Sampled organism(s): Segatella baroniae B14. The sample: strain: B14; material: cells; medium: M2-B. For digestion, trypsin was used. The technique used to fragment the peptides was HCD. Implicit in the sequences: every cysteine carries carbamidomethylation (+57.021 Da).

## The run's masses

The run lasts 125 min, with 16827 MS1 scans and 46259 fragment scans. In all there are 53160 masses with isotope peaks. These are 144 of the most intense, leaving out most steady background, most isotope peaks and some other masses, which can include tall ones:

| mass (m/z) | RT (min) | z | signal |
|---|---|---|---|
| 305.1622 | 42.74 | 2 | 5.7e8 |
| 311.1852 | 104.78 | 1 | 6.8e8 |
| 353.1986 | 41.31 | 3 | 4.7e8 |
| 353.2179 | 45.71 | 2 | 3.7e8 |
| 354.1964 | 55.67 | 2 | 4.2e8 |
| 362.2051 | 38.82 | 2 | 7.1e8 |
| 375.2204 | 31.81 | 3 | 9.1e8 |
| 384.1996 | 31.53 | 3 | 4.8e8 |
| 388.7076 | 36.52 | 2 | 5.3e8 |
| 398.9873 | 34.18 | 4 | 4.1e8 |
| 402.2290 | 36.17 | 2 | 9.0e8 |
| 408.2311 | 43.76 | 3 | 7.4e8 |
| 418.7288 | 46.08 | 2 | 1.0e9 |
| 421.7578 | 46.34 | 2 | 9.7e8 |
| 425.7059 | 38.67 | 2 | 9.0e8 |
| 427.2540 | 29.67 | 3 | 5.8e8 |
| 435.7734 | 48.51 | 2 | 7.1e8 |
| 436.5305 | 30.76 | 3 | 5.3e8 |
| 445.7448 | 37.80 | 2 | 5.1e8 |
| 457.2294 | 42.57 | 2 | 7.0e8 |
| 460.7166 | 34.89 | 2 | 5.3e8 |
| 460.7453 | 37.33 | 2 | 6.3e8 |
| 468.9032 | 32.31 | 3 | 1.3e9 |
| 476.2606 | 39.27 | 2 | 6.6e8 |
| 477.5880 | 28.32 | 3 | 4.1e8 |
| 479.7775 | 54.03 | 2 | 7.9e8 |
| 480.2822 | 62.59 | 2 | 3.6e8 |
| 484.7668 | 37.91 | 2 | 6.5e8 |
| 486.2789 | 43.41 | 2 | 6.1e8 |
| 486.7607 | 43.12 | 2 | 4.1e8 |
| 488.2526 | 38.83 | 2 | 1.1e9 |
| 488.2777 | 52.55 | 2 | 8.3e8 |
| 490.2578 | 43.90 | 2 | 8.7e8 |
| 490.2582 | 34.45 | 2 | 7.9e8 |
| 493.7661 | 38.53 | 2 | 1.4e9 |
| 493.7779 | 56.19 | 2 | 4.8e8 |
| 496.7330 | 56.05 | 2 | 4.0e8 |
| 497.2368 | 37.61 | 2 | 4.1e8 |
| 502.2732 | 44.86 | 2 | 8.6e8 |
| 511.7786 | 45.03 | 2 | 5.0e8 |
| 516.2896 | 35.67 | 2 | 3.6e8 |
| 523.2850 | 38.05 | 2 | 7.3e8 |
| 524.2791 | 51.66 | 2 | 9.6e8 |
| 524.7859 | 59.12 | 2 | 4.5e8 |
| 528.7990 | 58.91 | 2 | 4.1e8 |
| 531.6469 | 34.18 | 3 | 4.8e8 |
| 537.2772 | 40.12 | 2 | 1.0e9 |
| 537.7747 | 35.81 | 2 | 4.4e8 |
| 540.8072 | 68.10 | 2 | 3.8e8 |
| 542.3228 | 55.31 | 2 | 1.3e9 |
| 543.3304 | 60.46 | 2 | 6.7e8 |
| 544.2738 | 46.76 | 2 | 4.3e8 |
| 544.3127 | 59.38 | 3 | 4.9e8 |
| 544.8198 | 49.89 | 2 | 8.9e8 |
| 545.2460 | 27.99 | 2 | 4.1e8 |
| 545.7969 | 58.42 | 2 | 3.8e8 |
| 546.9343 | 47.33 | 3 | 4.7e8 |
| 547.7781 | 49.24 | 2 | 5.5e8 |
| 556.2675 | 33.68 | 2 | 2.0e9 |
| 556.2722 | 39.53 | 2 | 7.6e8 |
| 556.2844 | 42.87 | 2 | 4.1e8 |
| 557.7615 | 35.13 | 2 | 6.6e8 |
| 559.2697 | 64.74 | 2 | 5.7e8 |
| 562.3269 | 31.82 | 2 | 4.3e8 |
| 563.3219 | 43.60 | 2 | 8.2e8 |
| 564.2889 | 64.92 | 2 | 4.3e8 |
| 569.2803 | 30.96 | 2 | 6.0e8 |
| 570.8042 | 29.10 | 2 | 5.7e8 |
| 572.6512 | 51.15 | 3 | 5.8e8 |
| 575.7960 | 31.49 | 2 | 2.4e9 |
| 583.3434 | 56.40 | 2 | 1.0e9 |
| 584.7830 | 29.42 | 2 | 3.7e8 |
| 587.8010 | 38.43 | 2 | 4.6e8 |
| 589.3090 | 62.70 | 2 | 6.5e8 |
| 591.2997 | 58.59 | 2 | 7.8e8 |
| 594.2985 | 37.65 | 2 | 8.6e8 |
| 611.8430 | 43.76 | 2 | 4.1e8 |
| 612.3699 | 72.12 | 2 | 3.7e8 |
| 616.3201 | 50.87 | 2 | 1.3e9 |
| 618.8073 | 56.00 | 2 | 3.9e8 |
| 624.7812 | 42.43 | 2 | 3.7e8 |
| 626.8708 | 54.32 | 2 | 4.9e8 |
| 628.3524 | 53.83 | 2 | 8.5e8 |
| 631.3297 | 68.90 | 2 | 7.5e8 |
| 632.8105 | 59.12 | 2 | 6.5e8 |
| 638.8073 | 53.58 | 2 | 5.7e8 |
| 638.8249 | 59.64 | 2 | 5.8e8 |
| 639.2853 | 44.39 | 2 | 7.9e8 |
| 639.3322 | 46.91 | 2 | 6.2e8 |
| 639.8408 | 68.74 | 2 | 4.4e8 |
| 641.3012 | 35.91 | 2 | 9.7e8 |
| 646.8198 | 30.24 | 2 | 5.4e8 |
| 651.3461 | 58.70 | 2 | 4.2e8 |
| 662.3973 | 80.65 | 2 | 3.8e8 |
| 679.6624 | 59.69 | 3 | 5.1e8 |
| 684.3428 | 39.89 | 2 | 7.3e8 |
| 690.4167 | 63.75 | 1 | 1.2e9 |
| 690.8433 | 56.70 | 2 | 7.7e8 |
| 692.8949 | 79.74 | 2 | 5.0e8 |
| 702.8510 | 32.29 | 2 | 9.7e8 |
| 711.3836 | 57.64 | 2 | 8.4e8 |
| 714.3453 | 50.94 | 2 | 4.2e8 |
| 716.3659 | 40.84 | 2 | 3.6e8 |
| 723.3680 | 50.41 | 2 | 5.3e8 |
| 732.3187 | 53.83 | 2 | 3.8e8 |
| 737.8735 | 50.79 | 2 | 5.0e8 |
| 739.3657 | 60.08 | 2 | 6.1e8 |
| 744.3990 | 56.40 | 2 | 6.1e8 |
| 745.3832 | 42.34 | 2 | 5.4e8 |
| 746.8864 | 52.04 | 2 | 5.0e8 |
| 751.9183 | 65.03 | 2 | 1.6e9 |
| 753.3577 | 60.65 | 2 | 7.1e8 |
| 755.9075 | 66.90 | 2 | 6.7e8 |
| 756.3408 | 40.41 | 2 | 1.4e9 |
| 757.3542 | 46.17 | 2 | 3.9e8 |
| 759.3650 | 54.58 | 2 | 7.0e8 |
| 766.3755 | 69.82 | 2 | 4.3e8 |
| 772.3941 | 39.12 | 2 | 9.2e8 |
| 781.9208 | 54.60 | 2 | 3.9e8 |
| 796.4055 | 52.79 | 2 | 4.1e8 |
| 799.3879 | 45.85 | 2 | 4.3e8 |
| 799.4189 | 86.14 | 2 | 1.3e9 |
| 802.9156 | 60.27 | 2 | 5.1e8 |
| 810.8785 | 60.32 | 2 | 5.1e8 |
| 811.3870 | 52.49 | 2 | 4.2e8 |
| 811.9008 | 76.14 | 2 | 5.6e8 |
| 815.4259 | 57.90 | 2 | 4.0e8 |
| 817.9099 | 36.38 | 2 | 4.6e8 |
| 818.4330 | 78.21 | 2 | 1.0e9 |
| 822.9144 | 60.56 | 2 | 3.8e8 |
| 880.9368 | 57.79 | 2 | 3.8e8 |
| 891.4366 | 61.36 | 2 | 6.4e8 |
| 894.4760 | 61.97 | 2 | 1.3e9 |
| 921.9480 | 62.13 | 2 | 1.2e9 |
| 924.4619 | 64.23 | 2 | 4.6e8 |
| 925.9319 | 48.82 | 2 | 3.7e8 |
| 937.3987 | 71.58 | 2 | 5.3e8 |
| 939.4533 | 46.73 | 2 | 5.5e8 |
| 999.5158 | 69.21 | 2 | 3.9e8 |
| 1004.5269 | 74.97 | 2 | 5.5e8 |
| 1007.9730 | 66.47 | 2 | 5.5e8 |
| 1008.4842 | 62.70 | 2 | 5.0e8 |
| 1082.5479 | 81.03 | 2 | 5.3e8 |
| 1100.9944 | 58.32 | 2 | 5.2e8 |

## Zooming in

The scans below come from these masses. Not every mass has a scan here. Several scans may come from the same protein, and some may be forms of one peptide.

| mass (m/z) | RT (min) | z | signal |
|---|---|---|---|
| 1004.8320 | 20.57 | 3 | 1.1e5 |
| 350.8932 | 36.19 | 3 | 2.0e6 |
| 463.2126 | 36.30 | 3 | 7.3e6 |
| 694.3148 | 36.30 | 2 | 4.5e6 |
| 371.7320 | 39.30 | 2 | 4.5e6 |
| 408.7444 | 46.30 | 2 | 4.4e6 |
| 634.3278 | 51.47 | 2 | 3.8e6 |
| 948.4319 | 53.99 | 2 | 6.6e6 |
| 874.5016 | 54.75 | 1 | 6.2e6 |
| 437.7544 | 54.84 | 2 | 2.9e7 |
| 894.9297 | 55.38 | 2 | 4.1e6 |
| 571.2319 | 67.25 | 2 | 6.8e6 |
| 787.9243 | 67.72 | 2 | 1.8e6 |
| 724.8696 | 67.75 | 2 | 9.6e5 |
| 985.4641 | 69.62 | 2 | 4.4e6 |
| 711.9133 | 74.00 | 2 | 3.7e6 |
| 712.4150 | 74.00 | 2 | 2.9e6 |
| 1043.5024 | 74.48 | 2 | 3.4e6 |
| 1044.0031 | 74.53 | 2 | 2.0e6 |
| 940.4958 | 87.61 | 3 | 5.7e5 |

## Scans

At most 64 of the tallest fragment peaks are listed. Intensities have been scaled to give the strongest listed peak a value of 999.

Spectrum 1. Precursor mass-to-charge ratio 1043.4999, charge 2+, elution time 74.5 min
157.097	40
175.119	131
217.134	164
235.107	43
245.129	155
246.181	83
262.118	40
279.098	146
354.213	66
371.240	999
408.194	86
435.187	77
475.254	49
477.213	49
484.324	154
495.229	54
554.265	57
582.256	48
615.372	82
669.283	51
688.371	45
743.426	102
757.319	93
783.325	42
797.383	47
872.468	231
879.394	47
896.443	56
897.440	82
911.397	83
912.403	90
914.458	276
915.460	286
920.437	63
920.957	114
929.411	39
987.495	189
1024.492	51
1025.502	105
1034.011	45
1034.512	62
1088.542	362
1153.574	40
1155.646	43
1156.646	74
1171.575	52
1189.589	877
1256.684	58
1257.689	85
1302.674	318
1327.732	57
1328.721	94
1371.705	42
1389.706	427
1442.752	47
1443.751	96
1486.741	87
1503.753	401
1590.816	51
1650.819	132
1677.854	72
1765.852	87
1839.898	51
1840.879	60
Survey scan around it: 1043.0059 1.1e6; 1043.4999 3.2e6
Possible sequences:
- GVYDFNSLTTDEQMIPVR via the M+1 peak (confidence 0.99)
Peaks accounted for: {"175.12": "y1", "371.24": "y3", "484.32": "y4", "615.37": "y5", "743.43": "y6", "872.47": "y7", "987.50": "y8", "1088.54": "y9", "1189.59": "y10", "1302.67": "y11", "1389.71": "y12", "1503.75": "y13", "1650.82": "y14", "1765.85": "y15", "157.10": "b2", "435.19": "b4", "582.26": "b5", "783.33": "b7", "354.21": "y3-NH3", "1171.58": "y10-H2O", "1371.71": "y12-H2O", "879.39": "b8-NH3", "554.27": "a5", "262.12": "int. FN", "279.10": "int. YD"}

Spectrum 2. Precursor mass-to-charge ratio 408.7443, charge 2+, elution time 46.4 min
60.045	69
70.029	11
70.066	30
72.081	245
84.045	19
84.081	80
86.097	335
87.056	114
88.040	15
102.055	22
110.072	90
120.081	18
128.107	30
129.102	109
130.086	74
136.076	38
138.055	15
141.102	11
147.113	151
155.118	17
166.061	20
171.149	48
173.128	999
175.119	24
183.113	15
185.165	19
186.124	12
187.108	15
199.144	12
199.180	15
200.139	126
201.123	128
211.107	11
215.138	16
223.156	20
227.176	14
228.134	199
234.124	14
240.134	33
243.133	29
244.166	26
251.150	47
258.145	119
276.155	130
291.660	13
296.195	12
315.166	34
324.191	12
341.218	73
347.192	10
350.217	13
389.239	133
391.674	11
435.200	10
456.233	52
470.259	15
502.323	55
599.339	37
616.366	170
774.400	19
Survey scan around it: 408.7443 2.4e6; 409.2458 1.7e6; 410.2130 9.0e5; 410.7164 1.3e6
Possible sequences:
- SLNIIEK (confidence 0.99)
Peaks accounted for: {"147.11": "y1", "276.16": "y2", "389.24": "y3", "502.32": "y4", "616.37": "y5", "201.12": "b2", "315.17": "b3", "129.10": "y1-H2O", "130.09": "y1-NH3", "258.15": "y2-H2O", "599.34": "y5-NH3", "183.11": "b2-H2O", "60.05": "a1", "173.13": "a2", "199.18": "int. II-CO", "200.14": "int. LN-CO", "215.14": "int. IE-CO", "227.18": "int. II", "228.13": "int. LN", "243.13": "int. IE", "341.22": "int. LNI", "470.26": "int. NIIE", "84.05": "Imm-E-H2O", "84.08": "Imm-K-NH3", "86.10": "Imm-L/I", "87.06": "Imm-N", "102.06": "Imm-E"}

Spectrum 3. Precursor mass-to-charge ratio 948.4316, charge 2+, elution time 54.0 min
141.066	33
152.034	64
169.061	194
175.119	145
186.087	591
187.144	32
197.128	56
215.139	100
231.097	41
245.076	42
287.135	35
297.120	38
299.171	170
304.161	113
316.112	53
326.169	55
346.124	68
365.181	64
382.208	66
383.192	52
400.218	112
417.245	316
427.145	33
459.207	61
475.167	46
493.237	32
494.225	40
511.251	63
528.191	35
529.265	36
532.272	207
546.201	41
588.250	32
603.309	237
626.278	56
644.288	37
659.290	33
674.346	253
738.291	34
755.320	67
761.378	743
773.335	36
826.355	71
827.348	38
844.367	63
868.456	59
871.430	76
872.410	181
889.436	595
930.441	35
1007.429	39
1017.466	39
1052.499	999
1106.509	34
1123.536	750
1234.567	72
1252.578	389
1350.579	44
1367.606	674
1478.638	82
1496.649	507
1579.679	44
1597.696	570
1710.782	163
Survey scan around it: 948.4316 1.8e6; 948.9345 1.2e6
Possible sequences:
- GQLTEDEAYQSAADIER (confidence 0.99)
Peaks accounted for: {"175.12": "y1", "304.16": "y2", "417.25": "y3", "532.27": "y4", "603.31": "y5", "674.35": "y6", "761.38": "y7", "889.44": "y8", "1052.50": "y9", "1123.54": "y10", "1252.58": "y11", "1367.61": "y12", "1496.65": "y13", "1597.70": "y14", "1710.78": "y15", "186.09": "b2", "299.17": "b3", "400.22": "b4", "529.27": "b5", "644.29": "b6", "773.34": "b7", "844.37": "b8", "1007.43": "b9", "287.14": "y2-NH3", "871.43": "y8-H2O", "872.41": "y8-NH3", "1106.51": "y10-NH3", "1234.57": "y11-H2O", "1350.58": "y12-NH3", "1478.64": "y13-H2O", "1579.68": "y14-H2O", "169.06": "b2-NH3", "382.21": "b4-H2O", "383.19": "b4-NH3", "511.25": "b5-H2O", "626.28": "b6-H2O", "755.32": "b7-H2O", "826.36": "b8-H2O", "827.35": "b8-NH3", "187.14": "int. LT-CO", "197.13": "int. LT-H2O", "215.14": "int. LT", "231.10": "int. TE", "245.08": "int. ED", "316.11": "int. DEA", "346.12": "int. TED", "459.21": "int. LTED", "475.17": "int. TEDE"}

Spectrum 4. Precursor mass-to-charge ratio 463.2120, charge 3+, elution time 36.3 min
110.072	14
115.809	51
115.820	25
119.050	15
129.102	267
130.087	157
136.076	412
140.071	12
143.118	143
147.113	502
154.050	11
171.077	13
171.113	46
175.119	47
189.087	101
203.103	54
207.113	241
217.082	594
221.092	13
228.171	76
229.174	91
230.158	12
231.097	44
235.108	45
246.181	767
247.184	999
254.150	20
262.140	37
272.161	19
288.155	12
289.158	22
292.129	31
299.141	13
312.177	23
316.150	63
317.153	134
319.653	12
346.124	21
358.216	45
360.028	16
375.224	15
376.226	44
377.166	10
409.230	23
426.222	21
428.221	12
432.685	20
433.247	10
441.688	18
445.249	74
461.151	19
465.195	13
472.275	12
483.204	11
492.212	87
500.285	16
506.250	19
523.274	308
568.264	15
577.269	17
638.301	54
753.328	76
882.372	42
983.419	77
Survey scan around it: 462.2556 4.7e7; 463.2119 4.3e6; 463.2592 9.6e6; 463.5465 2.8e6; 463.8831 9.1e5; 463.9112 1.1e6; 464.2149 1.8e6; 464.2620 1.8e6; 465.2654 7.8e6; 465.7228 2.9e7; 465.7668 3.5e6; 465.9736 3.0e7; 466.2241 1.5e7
Possible sequences:
- AYGITEDDPNHR (confidence 0.99)
Peaks accounted for: {"175.12": "y1", "312.18": "y2", "426.22": "y3", "523.27": "y4", "262.14": "y4++", "638.30": "y5", "319.65": "y5++", "753.33": "y6", "377.17": "y6++", "882.37": "y7", "441.69": "y7++", "983.42": "y8", "492.21": "y8++", "577.27": "y10++", "235.11": "b2", "292.13": "b3", "506.25": "y4-NH3", "432.69": "y7-H2O++", "483.20": "y8-H2O++", "568.26": "y10-H2O++", "207.11": "a2", "254.15": "int. GIT-H2O", "272.16": "int. GIT", "346.12": "int. TED", "461.15": "int. TEDD", "110.07": "Imm-H", "136.08": "Imm-Y"}

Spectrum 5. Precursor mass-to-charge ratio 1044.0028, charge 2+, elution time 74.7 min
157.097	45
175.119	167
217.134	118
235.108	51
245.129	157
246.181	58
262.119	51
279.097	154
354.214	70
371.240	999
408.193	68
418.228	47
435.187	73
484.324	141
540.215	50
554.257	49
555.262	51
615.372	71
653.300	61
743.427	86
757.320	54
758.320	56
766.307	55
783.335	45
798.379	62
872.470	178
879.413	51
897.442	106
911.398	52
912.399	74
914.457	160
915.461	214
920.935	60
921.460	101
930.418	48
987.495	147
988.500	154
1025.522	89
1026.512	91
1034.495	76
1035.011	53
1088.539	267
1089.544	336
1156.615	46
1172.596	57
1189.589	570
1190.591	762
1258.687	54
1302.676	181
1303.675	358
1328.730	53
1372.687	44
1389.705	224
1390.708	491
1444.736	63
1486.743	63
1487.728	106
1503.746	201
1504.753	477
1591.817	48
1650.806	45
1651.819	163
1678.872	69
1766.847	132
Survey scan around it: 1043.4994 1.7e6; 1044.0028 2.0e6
Possible sequences:
- GVYDFNSLTTDEQMIPVR via the M+2 peak (confidence 0.99)
Peaks accounted for: {"175.12": "y1", "371.24": "y3", "484.32": "y4", "615.37": "y5", "743.43": "y6", "872.47": "y7", "987.50": "y8", "1088.54": "y9", "1189.59": "y10", "1302.68": "y11", "1389.71": "y12", "1503.75": "y13", "1650.81": "y14", "157.10": "b2", "435.19": "b4", "783.34": "b7", "354.21": "y3-NH3", "1372.69": "y12-NH3", "766.31": "b7-NH3", "1034.50": "prec-NH3++", "262.12": "int. FN", "279.10": "int. YD", "988.50": "y8 isotope", "1089.54": "y9 isotope", "1190.59": "y10 isotope", "1303.68": "y11 isotope", "1390.71": "y12 isotope", "1504.75": "y13 isotope", "1651.82": "y14 isotope"}

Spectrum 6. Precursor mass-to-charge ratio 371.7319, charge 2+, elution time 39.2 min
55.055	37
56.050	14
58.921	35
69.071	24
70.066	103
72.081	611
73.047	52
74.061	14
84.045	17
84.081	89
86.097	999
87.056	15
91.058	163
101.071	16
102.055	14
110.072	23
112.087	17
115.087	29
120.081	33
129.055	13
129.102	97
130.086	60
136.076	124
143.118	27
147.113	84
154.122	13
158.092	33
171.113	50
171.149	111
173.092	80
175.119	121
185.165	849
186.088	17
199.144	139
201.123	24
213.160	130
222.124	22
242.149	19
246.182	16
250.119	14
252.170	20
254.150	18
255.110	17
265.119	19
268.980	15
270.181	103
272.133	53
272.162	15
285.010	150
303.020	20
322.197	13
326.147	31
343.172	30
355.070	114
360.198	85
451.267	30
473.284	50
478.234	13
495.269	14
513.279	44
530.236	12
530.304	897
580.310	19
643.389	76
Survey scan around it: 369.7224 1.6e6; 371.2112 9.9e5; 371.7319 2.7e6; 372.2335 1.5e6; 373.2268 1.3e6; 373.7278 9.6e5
Possible sequences:
- VIGLANR (confidence 0.99)
Peaks accounted for: {"175.12": "y1", "360.20": "y3", "473.28": "y4", "530.30": "y5", "643.39": "y6", "322.20": "y6++", "213.16": "b2", "270.18": "b3", "158.09": "y1-NH3", "272.13": "y2-NH3", "343.17": "y3-NH3", "513.28": "y5-NH3", "252.17": "b3-H2O", "185.17": "a2", "143.12": "int. IG-CO", "171.11": "int. IG", "186.09": "int. AN", "242.15": "int. GLA", "72.08": "Imm-V", "86.10": "Imm-L/I", "87.06": "Imm-N", "112.09": "Imm-R-NH3"}

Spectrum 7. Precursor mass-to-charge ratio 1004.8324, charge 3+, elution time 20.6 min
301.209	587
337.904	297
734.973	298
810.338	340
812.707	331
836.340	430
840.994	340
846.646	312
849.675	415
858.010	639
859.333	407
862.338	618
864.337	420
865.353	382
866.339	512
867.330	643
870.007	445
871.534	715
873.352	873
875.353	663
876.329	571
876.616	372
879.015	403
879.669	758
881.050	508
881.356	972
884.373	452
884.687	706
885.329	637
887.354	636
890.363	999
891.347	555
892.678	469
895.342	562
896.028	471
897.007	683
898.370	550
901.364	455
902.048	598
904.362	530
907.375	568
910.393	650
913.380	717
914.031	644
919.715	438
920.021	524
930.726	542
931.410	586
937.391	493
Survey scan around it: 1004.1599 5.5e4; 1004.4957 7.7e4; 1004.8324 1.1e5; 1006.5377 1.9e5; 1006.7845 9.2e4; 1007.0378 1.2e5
Possible sequences: no reliable match

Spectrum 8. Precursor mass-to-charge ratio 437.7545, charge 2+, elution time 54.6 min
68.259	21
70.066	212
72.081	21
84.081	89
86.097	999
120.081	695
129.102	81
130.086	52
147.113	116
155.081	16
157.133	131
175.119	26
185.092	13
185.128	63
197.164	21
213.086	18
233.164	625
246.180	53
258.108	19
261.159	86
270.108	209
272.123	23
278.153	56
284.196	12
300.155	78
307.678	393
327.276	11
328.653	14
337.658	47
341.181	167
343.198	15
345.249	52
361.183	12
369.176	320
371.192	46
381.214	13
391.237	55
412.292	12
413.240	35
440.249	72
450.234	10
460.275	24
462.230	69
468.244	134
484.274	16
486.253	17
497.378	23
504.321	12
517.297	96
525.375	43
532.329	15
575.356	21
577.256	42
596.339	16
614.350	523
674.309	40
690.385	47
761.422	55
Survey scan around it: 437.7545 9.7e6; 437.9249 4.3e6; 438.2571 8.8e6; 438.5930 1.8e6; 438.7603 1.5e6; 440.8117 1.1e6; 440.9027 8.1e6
Possible sequences:
- LADAILMK (confidence 0.98)
Peaks accounted for: {"147.11": "y1", "278.15": "y2", "391.24": "y3", "504.32": "y4", "575.36": "y5", "690.39": "y6", "761.42": "y7", "381.21": "y7++", "185.13": "b2", "300.16": "b3", "371.19": "b4", "484.27": "b5", "129.10": "y1-H2O", "130.09": "y1-NH3", "157.13": "a2", "343.20": "a4", "258.11": "int. ADA", "413.24": "int. DAIL", "84.08": "Imm-K-NH3", "86.10": "Imm-L/I"}
Probably co-isolated: KIVALLPDTGER [z=3] - y1 175.12, y3 361.18, b4 412.29, y4 462.23, b5 525.38, y5 577.26, y6 674.31

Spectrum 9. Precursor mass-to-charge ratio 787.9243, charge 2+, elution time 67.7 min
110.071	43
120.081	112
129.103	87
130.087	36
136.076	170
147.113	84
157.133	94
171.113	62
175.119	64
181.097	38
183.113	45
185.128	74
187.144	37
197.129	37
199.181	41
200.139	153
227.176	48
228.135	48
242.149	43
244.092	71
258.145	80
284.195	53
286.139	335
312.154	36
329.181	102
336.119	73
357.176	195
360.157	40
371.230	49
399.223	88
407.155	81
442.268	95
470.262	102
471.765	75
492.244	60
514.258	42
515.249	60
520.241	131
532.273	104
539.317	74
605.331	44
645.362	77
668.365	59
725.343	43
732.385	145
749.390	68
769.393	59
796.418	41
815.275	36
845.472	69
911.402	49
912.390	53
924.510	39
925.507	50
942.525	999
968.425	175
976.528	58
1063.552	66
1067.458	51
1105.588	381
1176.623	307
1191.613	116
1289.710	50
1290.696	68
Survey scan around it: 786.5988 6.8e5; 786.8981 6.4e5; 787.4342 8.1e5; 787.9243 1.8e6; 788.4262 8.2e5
Possible sequences:
- GDIIAYPLSLQEQK (confidence 0.99)
Peaks accounted for: {"147.11": "y1", "532.27": "y4", "645.36": "y5", "732.39": "y6", "845.47": "y7", "942.53": "y8", "471.77": "y8++", "1105.59": "y9", "1176.62": "y10", "1289.71": "y11", "286.14": "b3", "399.22": "b4", "470.26": "b5", "129.10": "y1-H2O", "130.09": "y1-NH3", "514.26": "y4-H2O", "515.25": "y4-NH3", "924.51": "y8-H2O", "925.51": "y8-NH3", "258.15": "a3", "371.23": "a4", "442.27": "a5", "157.13": "int. IA-CO", "185.13": "int. IA", "199.18": "int. II-CO", "227.18": "int. II", "242.15": "int. LQ", "329.18": "int. SLQ", "539.32": "int. PLSLQ", "668.37": "int. PLSLQE", "136.08": "Imm-Y"}
Probably co-isolated: VAIVGASGAVGQEFLR [z=2] - b2 171.11, y1 175.12, b3 284.20, y6 749.39, y10 1063.55, y12 1191.61

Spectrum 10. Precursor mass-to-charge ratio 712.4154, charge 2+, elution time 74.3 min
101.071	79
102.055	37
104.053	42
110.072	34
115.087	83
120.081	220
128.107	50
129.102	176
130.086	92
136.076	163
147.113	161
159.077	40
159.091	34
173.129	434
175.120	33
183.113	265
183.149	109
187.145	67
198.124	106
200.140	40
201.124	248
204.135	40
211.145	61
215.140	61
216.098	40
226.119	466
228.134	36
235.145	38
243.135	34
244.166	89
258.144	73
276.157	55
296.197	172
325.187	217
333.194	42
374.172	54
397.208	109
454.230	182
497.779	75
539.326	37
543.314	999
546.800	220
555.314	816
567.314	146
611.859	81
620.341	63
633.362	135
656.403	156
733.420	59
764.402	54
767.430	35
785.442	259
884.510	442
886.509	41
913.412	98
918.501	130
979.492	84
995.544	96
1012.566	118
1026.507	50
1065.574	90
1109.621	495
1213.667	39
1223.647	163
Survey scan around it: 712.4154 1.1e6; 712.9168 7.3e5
Possible sequences:
- VTLPQVEIPGLEK via the M+1 peak (confidence 0.99)
Peaks accounted for: {"147.11": "y1", "276.16": "y2", "543.31": "y5", "656.40": "y6", "785.44": "y7", "884.51": "y8", "1012.57": "y9", "1109.62": "y10", "555.31": "y10++", "611.86": "y11++", "201.12": "b2", "767.43": "b7", "129.10": "y1-H2O", "130.09": "y1-NH3", "258.14": "y2-H2O", "995.54": "y9-NH3", "497.78": "y9-H2O++", "546.80": "y10-NH3++", "183.11": "b2-H2O", "296.20": "b3-H2O", "173.13": "a2", "183.15": "int. LP-CO", "187.15": "int. TL-CO", "198.12": "int. PQ-CO", "200.14": "int. QV-CO", "211.15": "int. LP", "215.14": "int. TL", "226.12": "int. PQ", "228.13": "int. QV", "243.14": "int. EI", "325.19": "int. PQV", "397.21": "int. EIPG", "454.23": "int. PQVE", "567.31": "int. PQVEI", "101.07": "Imm-Q", "102.06": "Imm-E"}

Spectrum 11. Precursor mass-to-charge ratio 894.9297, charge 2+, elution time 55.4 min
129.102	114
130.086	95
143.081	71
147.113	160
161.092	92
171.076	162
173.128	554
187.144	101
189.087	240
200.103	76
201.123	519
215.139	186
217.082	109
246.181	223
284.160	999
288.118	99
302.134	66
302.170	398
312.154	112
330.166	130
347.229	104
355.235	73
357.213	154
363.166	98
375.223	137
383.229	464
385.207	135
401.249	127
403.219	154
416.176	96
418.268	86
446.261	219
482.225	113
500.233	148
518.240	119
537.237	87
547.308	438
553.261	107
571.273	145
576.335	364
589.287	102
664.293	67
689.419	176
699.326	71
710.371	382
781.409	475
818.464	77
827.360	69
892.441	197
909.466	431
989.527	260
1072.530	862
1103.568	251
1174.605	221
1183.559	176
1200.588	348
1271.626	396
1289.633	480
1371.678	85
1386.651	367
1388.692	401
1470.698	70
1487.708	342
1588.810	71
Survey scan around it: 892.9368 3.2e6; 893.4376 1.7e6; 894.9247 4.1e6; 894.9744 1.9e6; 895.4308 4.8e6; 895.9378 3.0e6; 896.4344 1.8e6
Possible sequences:
- STLTDAQYQAYTAEVK (confidence 0.90)
Peaks accounted for: {"147.11": "y1", "246.18": "y2", "375.22": "y3", "446.26": "y4", "547.31": "y5", "710.37": "y6", "781.41": "y7", "909.47": "y8", "1072.53": "y9", "1200.59": "y10", "1271.63": "y11", "1386.65": "y12", "1487.71": "y13", "189.09": "b2", "302.17": "b3", "403.22": "b4", "518.24": "b5", "589.29": "b6", "129.10": "y1-H2O", "130.09": "y1-NH3", "357.21": "y3-H2O", "892.44": "y8-NH3", "1183.56": "y10-NH3", "171.08": "b2-H2O", "284.16": "b3-H2O", "385.21": "b4-H2O", "500.23": "b5-H2O", "571.27": "b6-H2O", "699.33": "b7-H2O", "161.09": "a2", "187.14": "int. TL-CO", "200.10": "int. AQ", "215.14": "int. TL", "217.08": "int. TD", "288.12": "int. TDA", "302.13": "int. TAE", "312.15": "int. LTD-H2O", "330.17": "int. LTD", "363.17": "int. AQY", "416.18": "int. TDAQ"}
Probably co-isolated: TVTVVDANGNEIGTASIK [z=2] - b2 201.12, y3 347.23, y4 418.27, y6 576.34, y7 689.42, y8 818.46, y10 989.53, y11 1103.57, y12 1174.61, y13 1289.63, b14 1371.68, y14 1388.69, y16 1588.81

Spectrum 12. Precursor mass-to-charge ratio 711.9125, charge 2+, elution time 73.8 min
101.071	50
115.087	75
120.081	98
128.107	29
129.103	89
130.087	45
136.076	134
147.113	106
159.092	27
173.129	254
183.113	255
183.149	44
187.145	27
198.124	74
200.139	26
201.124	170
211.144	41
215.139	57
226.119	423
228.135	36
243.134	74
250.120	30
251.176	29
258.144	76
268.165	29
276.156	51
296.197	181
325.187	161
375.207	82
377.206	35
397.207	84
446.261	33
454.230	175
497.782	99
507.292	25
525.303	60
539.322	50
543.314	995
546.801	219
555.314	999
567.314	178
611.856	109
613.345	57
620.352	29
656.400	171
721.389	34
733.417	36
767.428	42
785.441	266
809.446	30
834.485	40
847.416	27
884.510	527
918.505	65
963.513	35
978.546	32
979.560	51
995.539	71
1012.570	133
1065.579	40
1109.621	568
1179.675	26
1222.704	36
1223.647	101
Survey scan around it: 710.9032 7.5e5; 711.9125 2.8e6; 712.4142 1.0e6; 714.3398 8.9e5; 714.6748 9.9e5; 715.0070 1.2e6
Possible sequences:
- VTLPQVEIPGLEK (confidence 0.99)
Peaks accounted for: {"147.11": "y1", "276.16": "y2", "446.26": "y4", "543.31": "y5", "656.40": "y6", "785.44": "y7", "884.51": "y8", "1012.57": "y9", "1109.62": "y10", "555.31": "y10++", "1222.70": "y11", "611.86": "y11++", "201.12": "b2", "539.32": "b5", "767.43": "b7", "129.10": "y1-H2O", "130.09": "y1-NH3", "258.14": "y2-H2O", "525.30": "y5-H2O", "995.54": "y9-NH3", "497.78": "y9-H2O++", "546.80": "y10-NH3++", "183.11": "b2-H2O", "296.20": "b3-H2O", "173.13": "a2", "183.15": "int. LP-CO", "187.15": "int. TL-CO", "198.12": "int. PQ-CO", "200.14": "int. QV-CO", "211.14": "int. LP", "215.14": "int. TL", "226.12": "int. PQ", "228.14": "int. QV", "243.13": "int. EI", "268.17": "int. IPG", "325.19": "int. PQV", "397.21": "int. EIPG", "454.23": "int. PQVE", "567.31": "int. PQVEI", "101.07": "Imm-Q"}

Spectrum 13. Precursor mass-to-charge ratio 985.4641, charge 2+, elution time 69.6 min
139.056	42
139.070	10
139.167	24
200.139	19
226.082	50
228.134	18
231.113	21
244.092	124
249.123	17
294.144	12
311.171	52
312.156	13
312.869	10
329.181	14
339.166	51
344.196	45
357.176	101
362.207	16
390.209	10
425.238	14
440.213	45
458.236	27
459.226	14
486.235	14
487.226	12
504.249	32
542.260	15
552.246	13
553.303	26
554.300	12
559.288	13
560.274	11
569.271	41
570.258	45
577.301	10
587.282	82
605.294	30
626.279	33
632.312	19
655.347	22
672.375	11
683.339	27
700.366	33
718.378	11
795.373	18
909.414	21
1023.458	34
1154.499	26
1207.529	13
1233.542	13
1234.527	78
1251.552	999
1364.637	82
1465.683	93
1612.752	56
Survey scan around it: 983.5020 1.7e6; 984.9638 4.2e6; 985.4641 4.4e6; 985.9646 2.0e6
Possible sequences:
- ENIFTIPMNNYQNTNR via the M+1 peak (confidence 0.99)
Peaks accounted for: {"390.21": "y3", "632.31": "y5", "795.37": "y6", "909.41": "y7", "1023.46": "y8", "1154.50": "y9", "1251.55": "y10", "626.28": "y10++", "1364.64": "y11", "1612.75": "y13", "244.09": "b2", "357.18": "b3", "504.25": "b4", "605.29": "b5", "718.38": "b6", "1465.68": "b12", "1233.54": "y10-H2O", "1234.53": "y10-NH3", "226.08": "b2-H2O", "339.17": "b3-H2O", "486.24": "b4-H2O", "587.28": "b5-H2O", "700.37": "b6-H2O", "329.18": "a3", "577.30": "a5", "200.14": "int. NI-CO", "228.13": "int. NI", "231.11": "int. FT-H2O", "249.12": "int. FT", "344.20": "int. IFT-H2O", "362.21": "int. IFT"}

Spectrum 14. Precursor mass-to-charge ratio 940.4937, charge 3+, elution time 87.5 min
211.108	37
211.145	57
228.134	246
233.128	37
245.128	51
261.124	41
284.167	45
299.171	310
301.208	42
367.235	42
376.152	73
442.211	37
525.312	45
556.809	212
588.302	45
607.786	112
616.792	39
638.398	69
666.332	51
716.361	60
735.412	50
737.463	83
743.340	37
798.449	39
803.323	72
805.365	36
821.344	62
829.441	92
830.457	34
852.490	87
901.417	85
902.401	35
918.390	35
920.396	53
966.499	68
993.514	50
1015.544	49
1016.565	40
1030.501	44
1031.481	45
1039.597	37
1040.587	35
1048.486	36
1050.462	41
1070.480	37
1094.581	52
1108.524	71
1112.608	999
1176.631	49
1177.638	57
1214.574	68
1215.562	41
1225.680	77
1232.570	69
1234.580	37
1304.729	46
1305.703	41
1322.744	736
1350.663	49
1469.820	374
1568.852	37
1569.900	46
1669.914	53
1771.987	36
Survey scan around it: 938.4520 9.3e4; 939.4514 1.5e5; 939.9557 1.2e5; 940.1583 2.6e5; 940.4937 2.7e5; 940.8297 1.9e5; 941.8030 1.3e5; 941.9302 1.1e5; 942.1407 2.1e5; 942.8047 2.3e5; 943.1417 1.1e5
Possible sequences:
- INAIDDTTGFTTVFPIPYDVLQLHK via the M+1 peak (confidence 0.99)
Peaks accounted for: {"284.17": "y2", "525.31": "y4", "638.40": "y5", "737.46": "y6", "852.49": "y7", "1015.54": "y8", "1112.61": "y9", "556.81": "y9++", "1225.68": "y10", "1322.74": "y11", "1469.82": "y12", "735.41": "y12++", "1669.91": "y14", "228.13": "b2", "299.17": "b3", "901.42": "b9", "1048.49": "b10", "1094.58": "y9-H2O", "1304.73": "y11-H2O", "1305.70": "y11-NH3", "211.11": "b2-NH3", "1030.50": "b10-H2O", "1031.48": "b10-NH3", "1232.57": "b12-H2O", "211.15": "int. PI", "233.13": "int. PY-CO", "245.13": "int. FP", "261.12": "int. PY", "376.15": "int. PYD", "588.30": "int. PYDVL", "716.36": "int. PYDVLQ"}

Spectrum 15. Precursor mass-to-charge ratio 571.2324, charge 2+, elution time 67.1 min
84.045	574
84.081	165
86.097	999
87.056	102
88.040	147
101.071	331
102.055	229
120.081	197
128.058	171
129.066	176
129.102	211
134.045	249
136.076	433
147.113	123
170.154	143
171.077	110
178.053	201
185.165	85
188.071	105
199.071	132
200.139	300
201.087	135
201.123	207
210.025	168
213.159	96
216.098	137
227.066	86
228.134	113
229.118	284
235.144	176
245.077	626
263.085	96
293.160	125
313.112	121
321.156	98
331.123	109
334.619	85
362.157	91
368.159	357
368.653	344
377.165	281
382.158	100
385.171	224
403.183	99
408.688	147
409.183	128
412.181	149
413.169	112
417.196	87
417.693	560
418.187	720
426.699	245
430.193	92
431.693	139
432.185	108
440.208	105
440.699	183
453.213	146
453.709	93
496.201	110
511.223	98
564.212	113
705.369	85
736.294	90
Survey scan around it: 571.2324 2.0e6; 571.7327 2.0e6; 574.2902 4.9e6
Possible sequences: unidentified

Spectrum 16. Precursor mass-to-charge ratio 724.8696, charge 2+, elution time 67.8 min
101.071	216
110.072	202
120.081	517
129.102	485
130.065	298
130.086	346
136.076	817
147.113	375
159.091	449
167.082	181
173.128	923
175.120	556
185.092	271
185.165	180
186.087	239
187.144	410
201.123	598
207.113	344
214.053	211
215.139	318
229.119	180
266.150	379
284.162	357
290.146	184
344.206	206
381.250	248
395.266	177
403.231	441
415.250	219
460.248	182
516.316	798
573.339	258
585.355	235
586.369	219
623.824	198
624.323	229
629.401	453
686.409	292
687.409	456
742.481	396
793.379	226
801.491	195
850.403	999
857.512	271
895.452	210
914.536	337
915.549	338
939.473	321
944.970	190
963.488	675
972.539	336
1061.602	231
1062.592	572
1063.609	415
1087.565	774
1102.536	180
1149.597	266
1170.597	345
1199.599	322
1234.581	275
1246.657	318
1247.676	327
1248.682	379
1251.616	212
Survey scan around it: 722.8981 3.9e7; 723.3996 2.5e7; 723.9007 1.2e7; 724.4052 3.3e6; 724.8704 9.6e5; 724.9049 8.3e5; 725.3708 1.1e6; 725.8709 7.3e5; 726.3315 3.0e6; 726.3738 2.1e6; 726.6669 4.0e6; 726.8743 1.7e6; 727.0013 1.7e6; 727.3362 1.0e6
Possible sequences:
- ITM(+15.99)DDDLILLDR (confidence 0.99)
Peaks accounted for: {"175.12": "y1", "290.15": "y2", "403.23": "y3", "516.32": "y4", "629.40": "y5", "742.48": "y6", "857.51": "y7", "972.54": "y8", "1087.57": "y9", "215.14": "b2", "1170.60": "y10-CH4SO", "187.14": "a2"}

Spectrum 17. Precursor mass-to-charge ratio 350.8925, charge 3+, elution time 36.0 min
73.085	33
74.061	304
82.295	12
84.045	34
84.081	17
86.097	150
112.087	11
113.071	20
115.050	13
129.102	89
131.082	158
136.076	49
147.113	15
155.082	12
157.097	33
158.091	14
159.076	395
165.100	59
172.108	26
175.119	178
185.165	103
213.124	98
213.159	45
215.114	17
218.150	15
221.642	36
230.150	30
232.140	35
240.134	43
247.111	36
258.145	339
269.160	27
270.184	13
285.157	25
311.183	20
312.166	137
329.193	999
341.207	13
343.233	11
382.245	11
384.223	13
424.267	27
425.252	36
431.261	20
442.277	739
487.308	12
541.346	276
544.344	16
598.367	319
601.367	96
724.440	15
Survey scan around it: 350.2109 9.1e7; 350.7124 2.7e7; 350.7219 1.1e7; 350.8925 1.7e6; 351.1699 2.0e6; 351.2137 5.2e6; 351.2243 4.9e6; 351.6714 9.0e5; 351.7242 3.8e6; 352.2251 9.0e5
Possible sequences: no peptide assigned
A peptide near this m/z would explain some peaks: TGVLPGR [z=2] - b2 159.08, y1 175.12, y2 232.14, b3 258.15, y3 329.19, y4 442.28, y5 541.35, y6 598.37

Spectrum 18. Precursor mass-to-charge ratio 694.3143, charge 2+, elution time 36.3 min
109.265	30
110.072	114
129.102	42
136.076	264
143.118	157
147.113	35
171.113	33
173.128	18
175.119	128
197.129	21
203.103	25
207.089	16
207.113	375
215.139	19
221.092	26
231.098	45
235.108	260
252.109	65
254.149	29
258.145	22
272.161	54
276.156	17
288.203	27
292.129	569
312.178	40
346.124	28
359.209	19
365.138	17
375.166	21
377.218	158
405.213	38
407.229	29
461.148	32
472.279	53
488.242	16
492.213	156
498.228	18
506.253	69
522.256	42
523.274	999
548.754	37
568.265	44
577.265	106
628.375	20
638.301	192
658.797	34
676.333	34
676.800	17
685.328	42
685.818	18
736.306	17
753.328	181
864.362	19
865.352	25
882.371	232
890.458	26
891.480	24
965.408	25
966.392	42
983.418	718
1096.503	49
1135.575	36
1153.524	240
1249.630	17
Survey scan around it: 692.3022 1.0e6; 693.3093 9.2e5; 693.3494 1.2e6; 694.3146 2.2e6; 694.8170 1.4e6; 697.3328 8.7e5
Same neutral mass as scan 4, in a different charge state and at about the same time. Recurring here: scan 4's y2, y4, y5, y6, y7, y8, y8++ and y10++.
Possible sequences:
- AYGITEDDPNHR (confidence 0.99)
Peaks accounted for: {"175.12": "y1", "312.18": "y2", "523.27": "y4", "638.30": "y5", "753.33": "y6", "882.37": "y7", "983.42": "y8", "492.21": "y8++", "1096.50": "y9", "548.75": "y9++", "1153.52": "y10", "577.27": "y10++", "658.80": "y11++", "235.11": "b2", "292.13": "b3", "405.21": "b4", "865.35": "b8", "736.31": "y6-NH3", "864.36": "y7-H2O", "965.41": "y8-H2O", "966.39": "y8-NH3", "568.27": "y10-H2O++", "207.11": "a2", "377.22": "a4", "143.12": "int. GI-CO", "171.11": "int. GI", "197.13": "int. IT-H2O", "203.10": "int. TE-CO", "215.14": "int. IT", "221.09": "int. YG", "231.10": "int. TE", "252.11": "int. NH", "254.15": "int. GIT-H2O", "272.16": "int. GIT", "346.12": "int. TED", "461.15": "int. TEDD", "110.07": "Imm-H", "136.08": "Imm-Y"}

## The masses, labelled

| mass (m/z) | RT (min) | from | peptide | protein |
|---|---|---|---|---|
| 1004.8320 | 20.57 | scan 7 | no label | - |
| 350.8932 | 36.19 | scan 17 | no label | - |
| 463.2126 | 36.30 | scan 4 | AYGITEDDPNHR | Putative membrane protein (D8DVX1) |
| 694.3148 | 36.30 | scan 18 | AYGITEDDPNHR | Putative membrane protein (D8DVX1) |
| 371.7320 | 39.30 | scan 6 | VIGLANR | Putative membrane protein (D8DVX1) |
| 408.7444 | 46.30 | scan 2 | SLNIIEK | Putative membrane protein (D8DVX1) |
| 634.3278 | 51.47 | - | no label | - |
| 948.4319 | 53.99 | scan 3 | GQLTEDEAYQSAADIER | Putative membrane protein (D8DVX1) |
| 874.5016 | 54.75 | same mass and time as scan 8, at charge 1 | LADAILMK | Putative membrane protein (D8DVX1) |
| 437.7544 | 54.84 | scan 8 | LADAILMK | Putative membrane protein (D8DVX1) |
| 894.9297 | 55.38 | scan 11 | STLTDAQYQAYTAEVK | Putative membrane protein (D8DVX1) |
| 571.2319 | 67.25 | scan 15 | no label | - |
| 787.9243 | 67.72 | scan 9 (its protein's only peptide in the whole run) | GDIIAYPLSLQEQK | Transglycosylase (D8DYW1) (rests on one peptide) |
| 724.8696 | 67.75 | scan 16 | ITM(+15.99)DDDLILLDR | Putative membrane protein (D8DVX1) |
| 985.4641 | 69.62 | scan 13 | ENIFTIPMNNYQNTNR via the M+1 peak | Putative membrane protein (D8DVX1) |
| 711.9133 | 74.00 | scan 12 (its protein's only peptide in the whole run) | VTLPQVEIPGLEK | mscL (rests on one peptide) |
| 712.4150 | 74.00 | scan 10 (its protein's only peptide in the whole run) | VTLPQVEIPGLEK via the M+1 peak | mscL (rests on one peptide) |
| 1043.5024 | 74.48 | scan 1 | GVYDFNSLTTDEQMIPVR via the M+1 peak | Putative membrane protein (D8DVX1) |
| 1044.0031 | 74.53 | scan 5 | GVYDFNSLTTDEQMIPVR via the M+2 peak | Putative membrane protein (D8DVX1) |
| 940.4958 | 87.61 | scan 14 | INAIDDTTGFTTVFPIPYDVLQLHK via the M+1 peak | Putative membrane protein (D8DVX1) |

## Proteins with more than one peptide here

- Scans 1, 2, 3, 4, 5, 6, 8, 11, 13, 14, 16 and 18: 10 peptides of Putative membrane protein (PBR_1408, D8DVX1, Segatella baroniae). These scans cover residues 26-42, 67-84, 119-132, 135-150, 167-178, 294-309, 342-353, 434-441 and 507-531 of its 540 residues.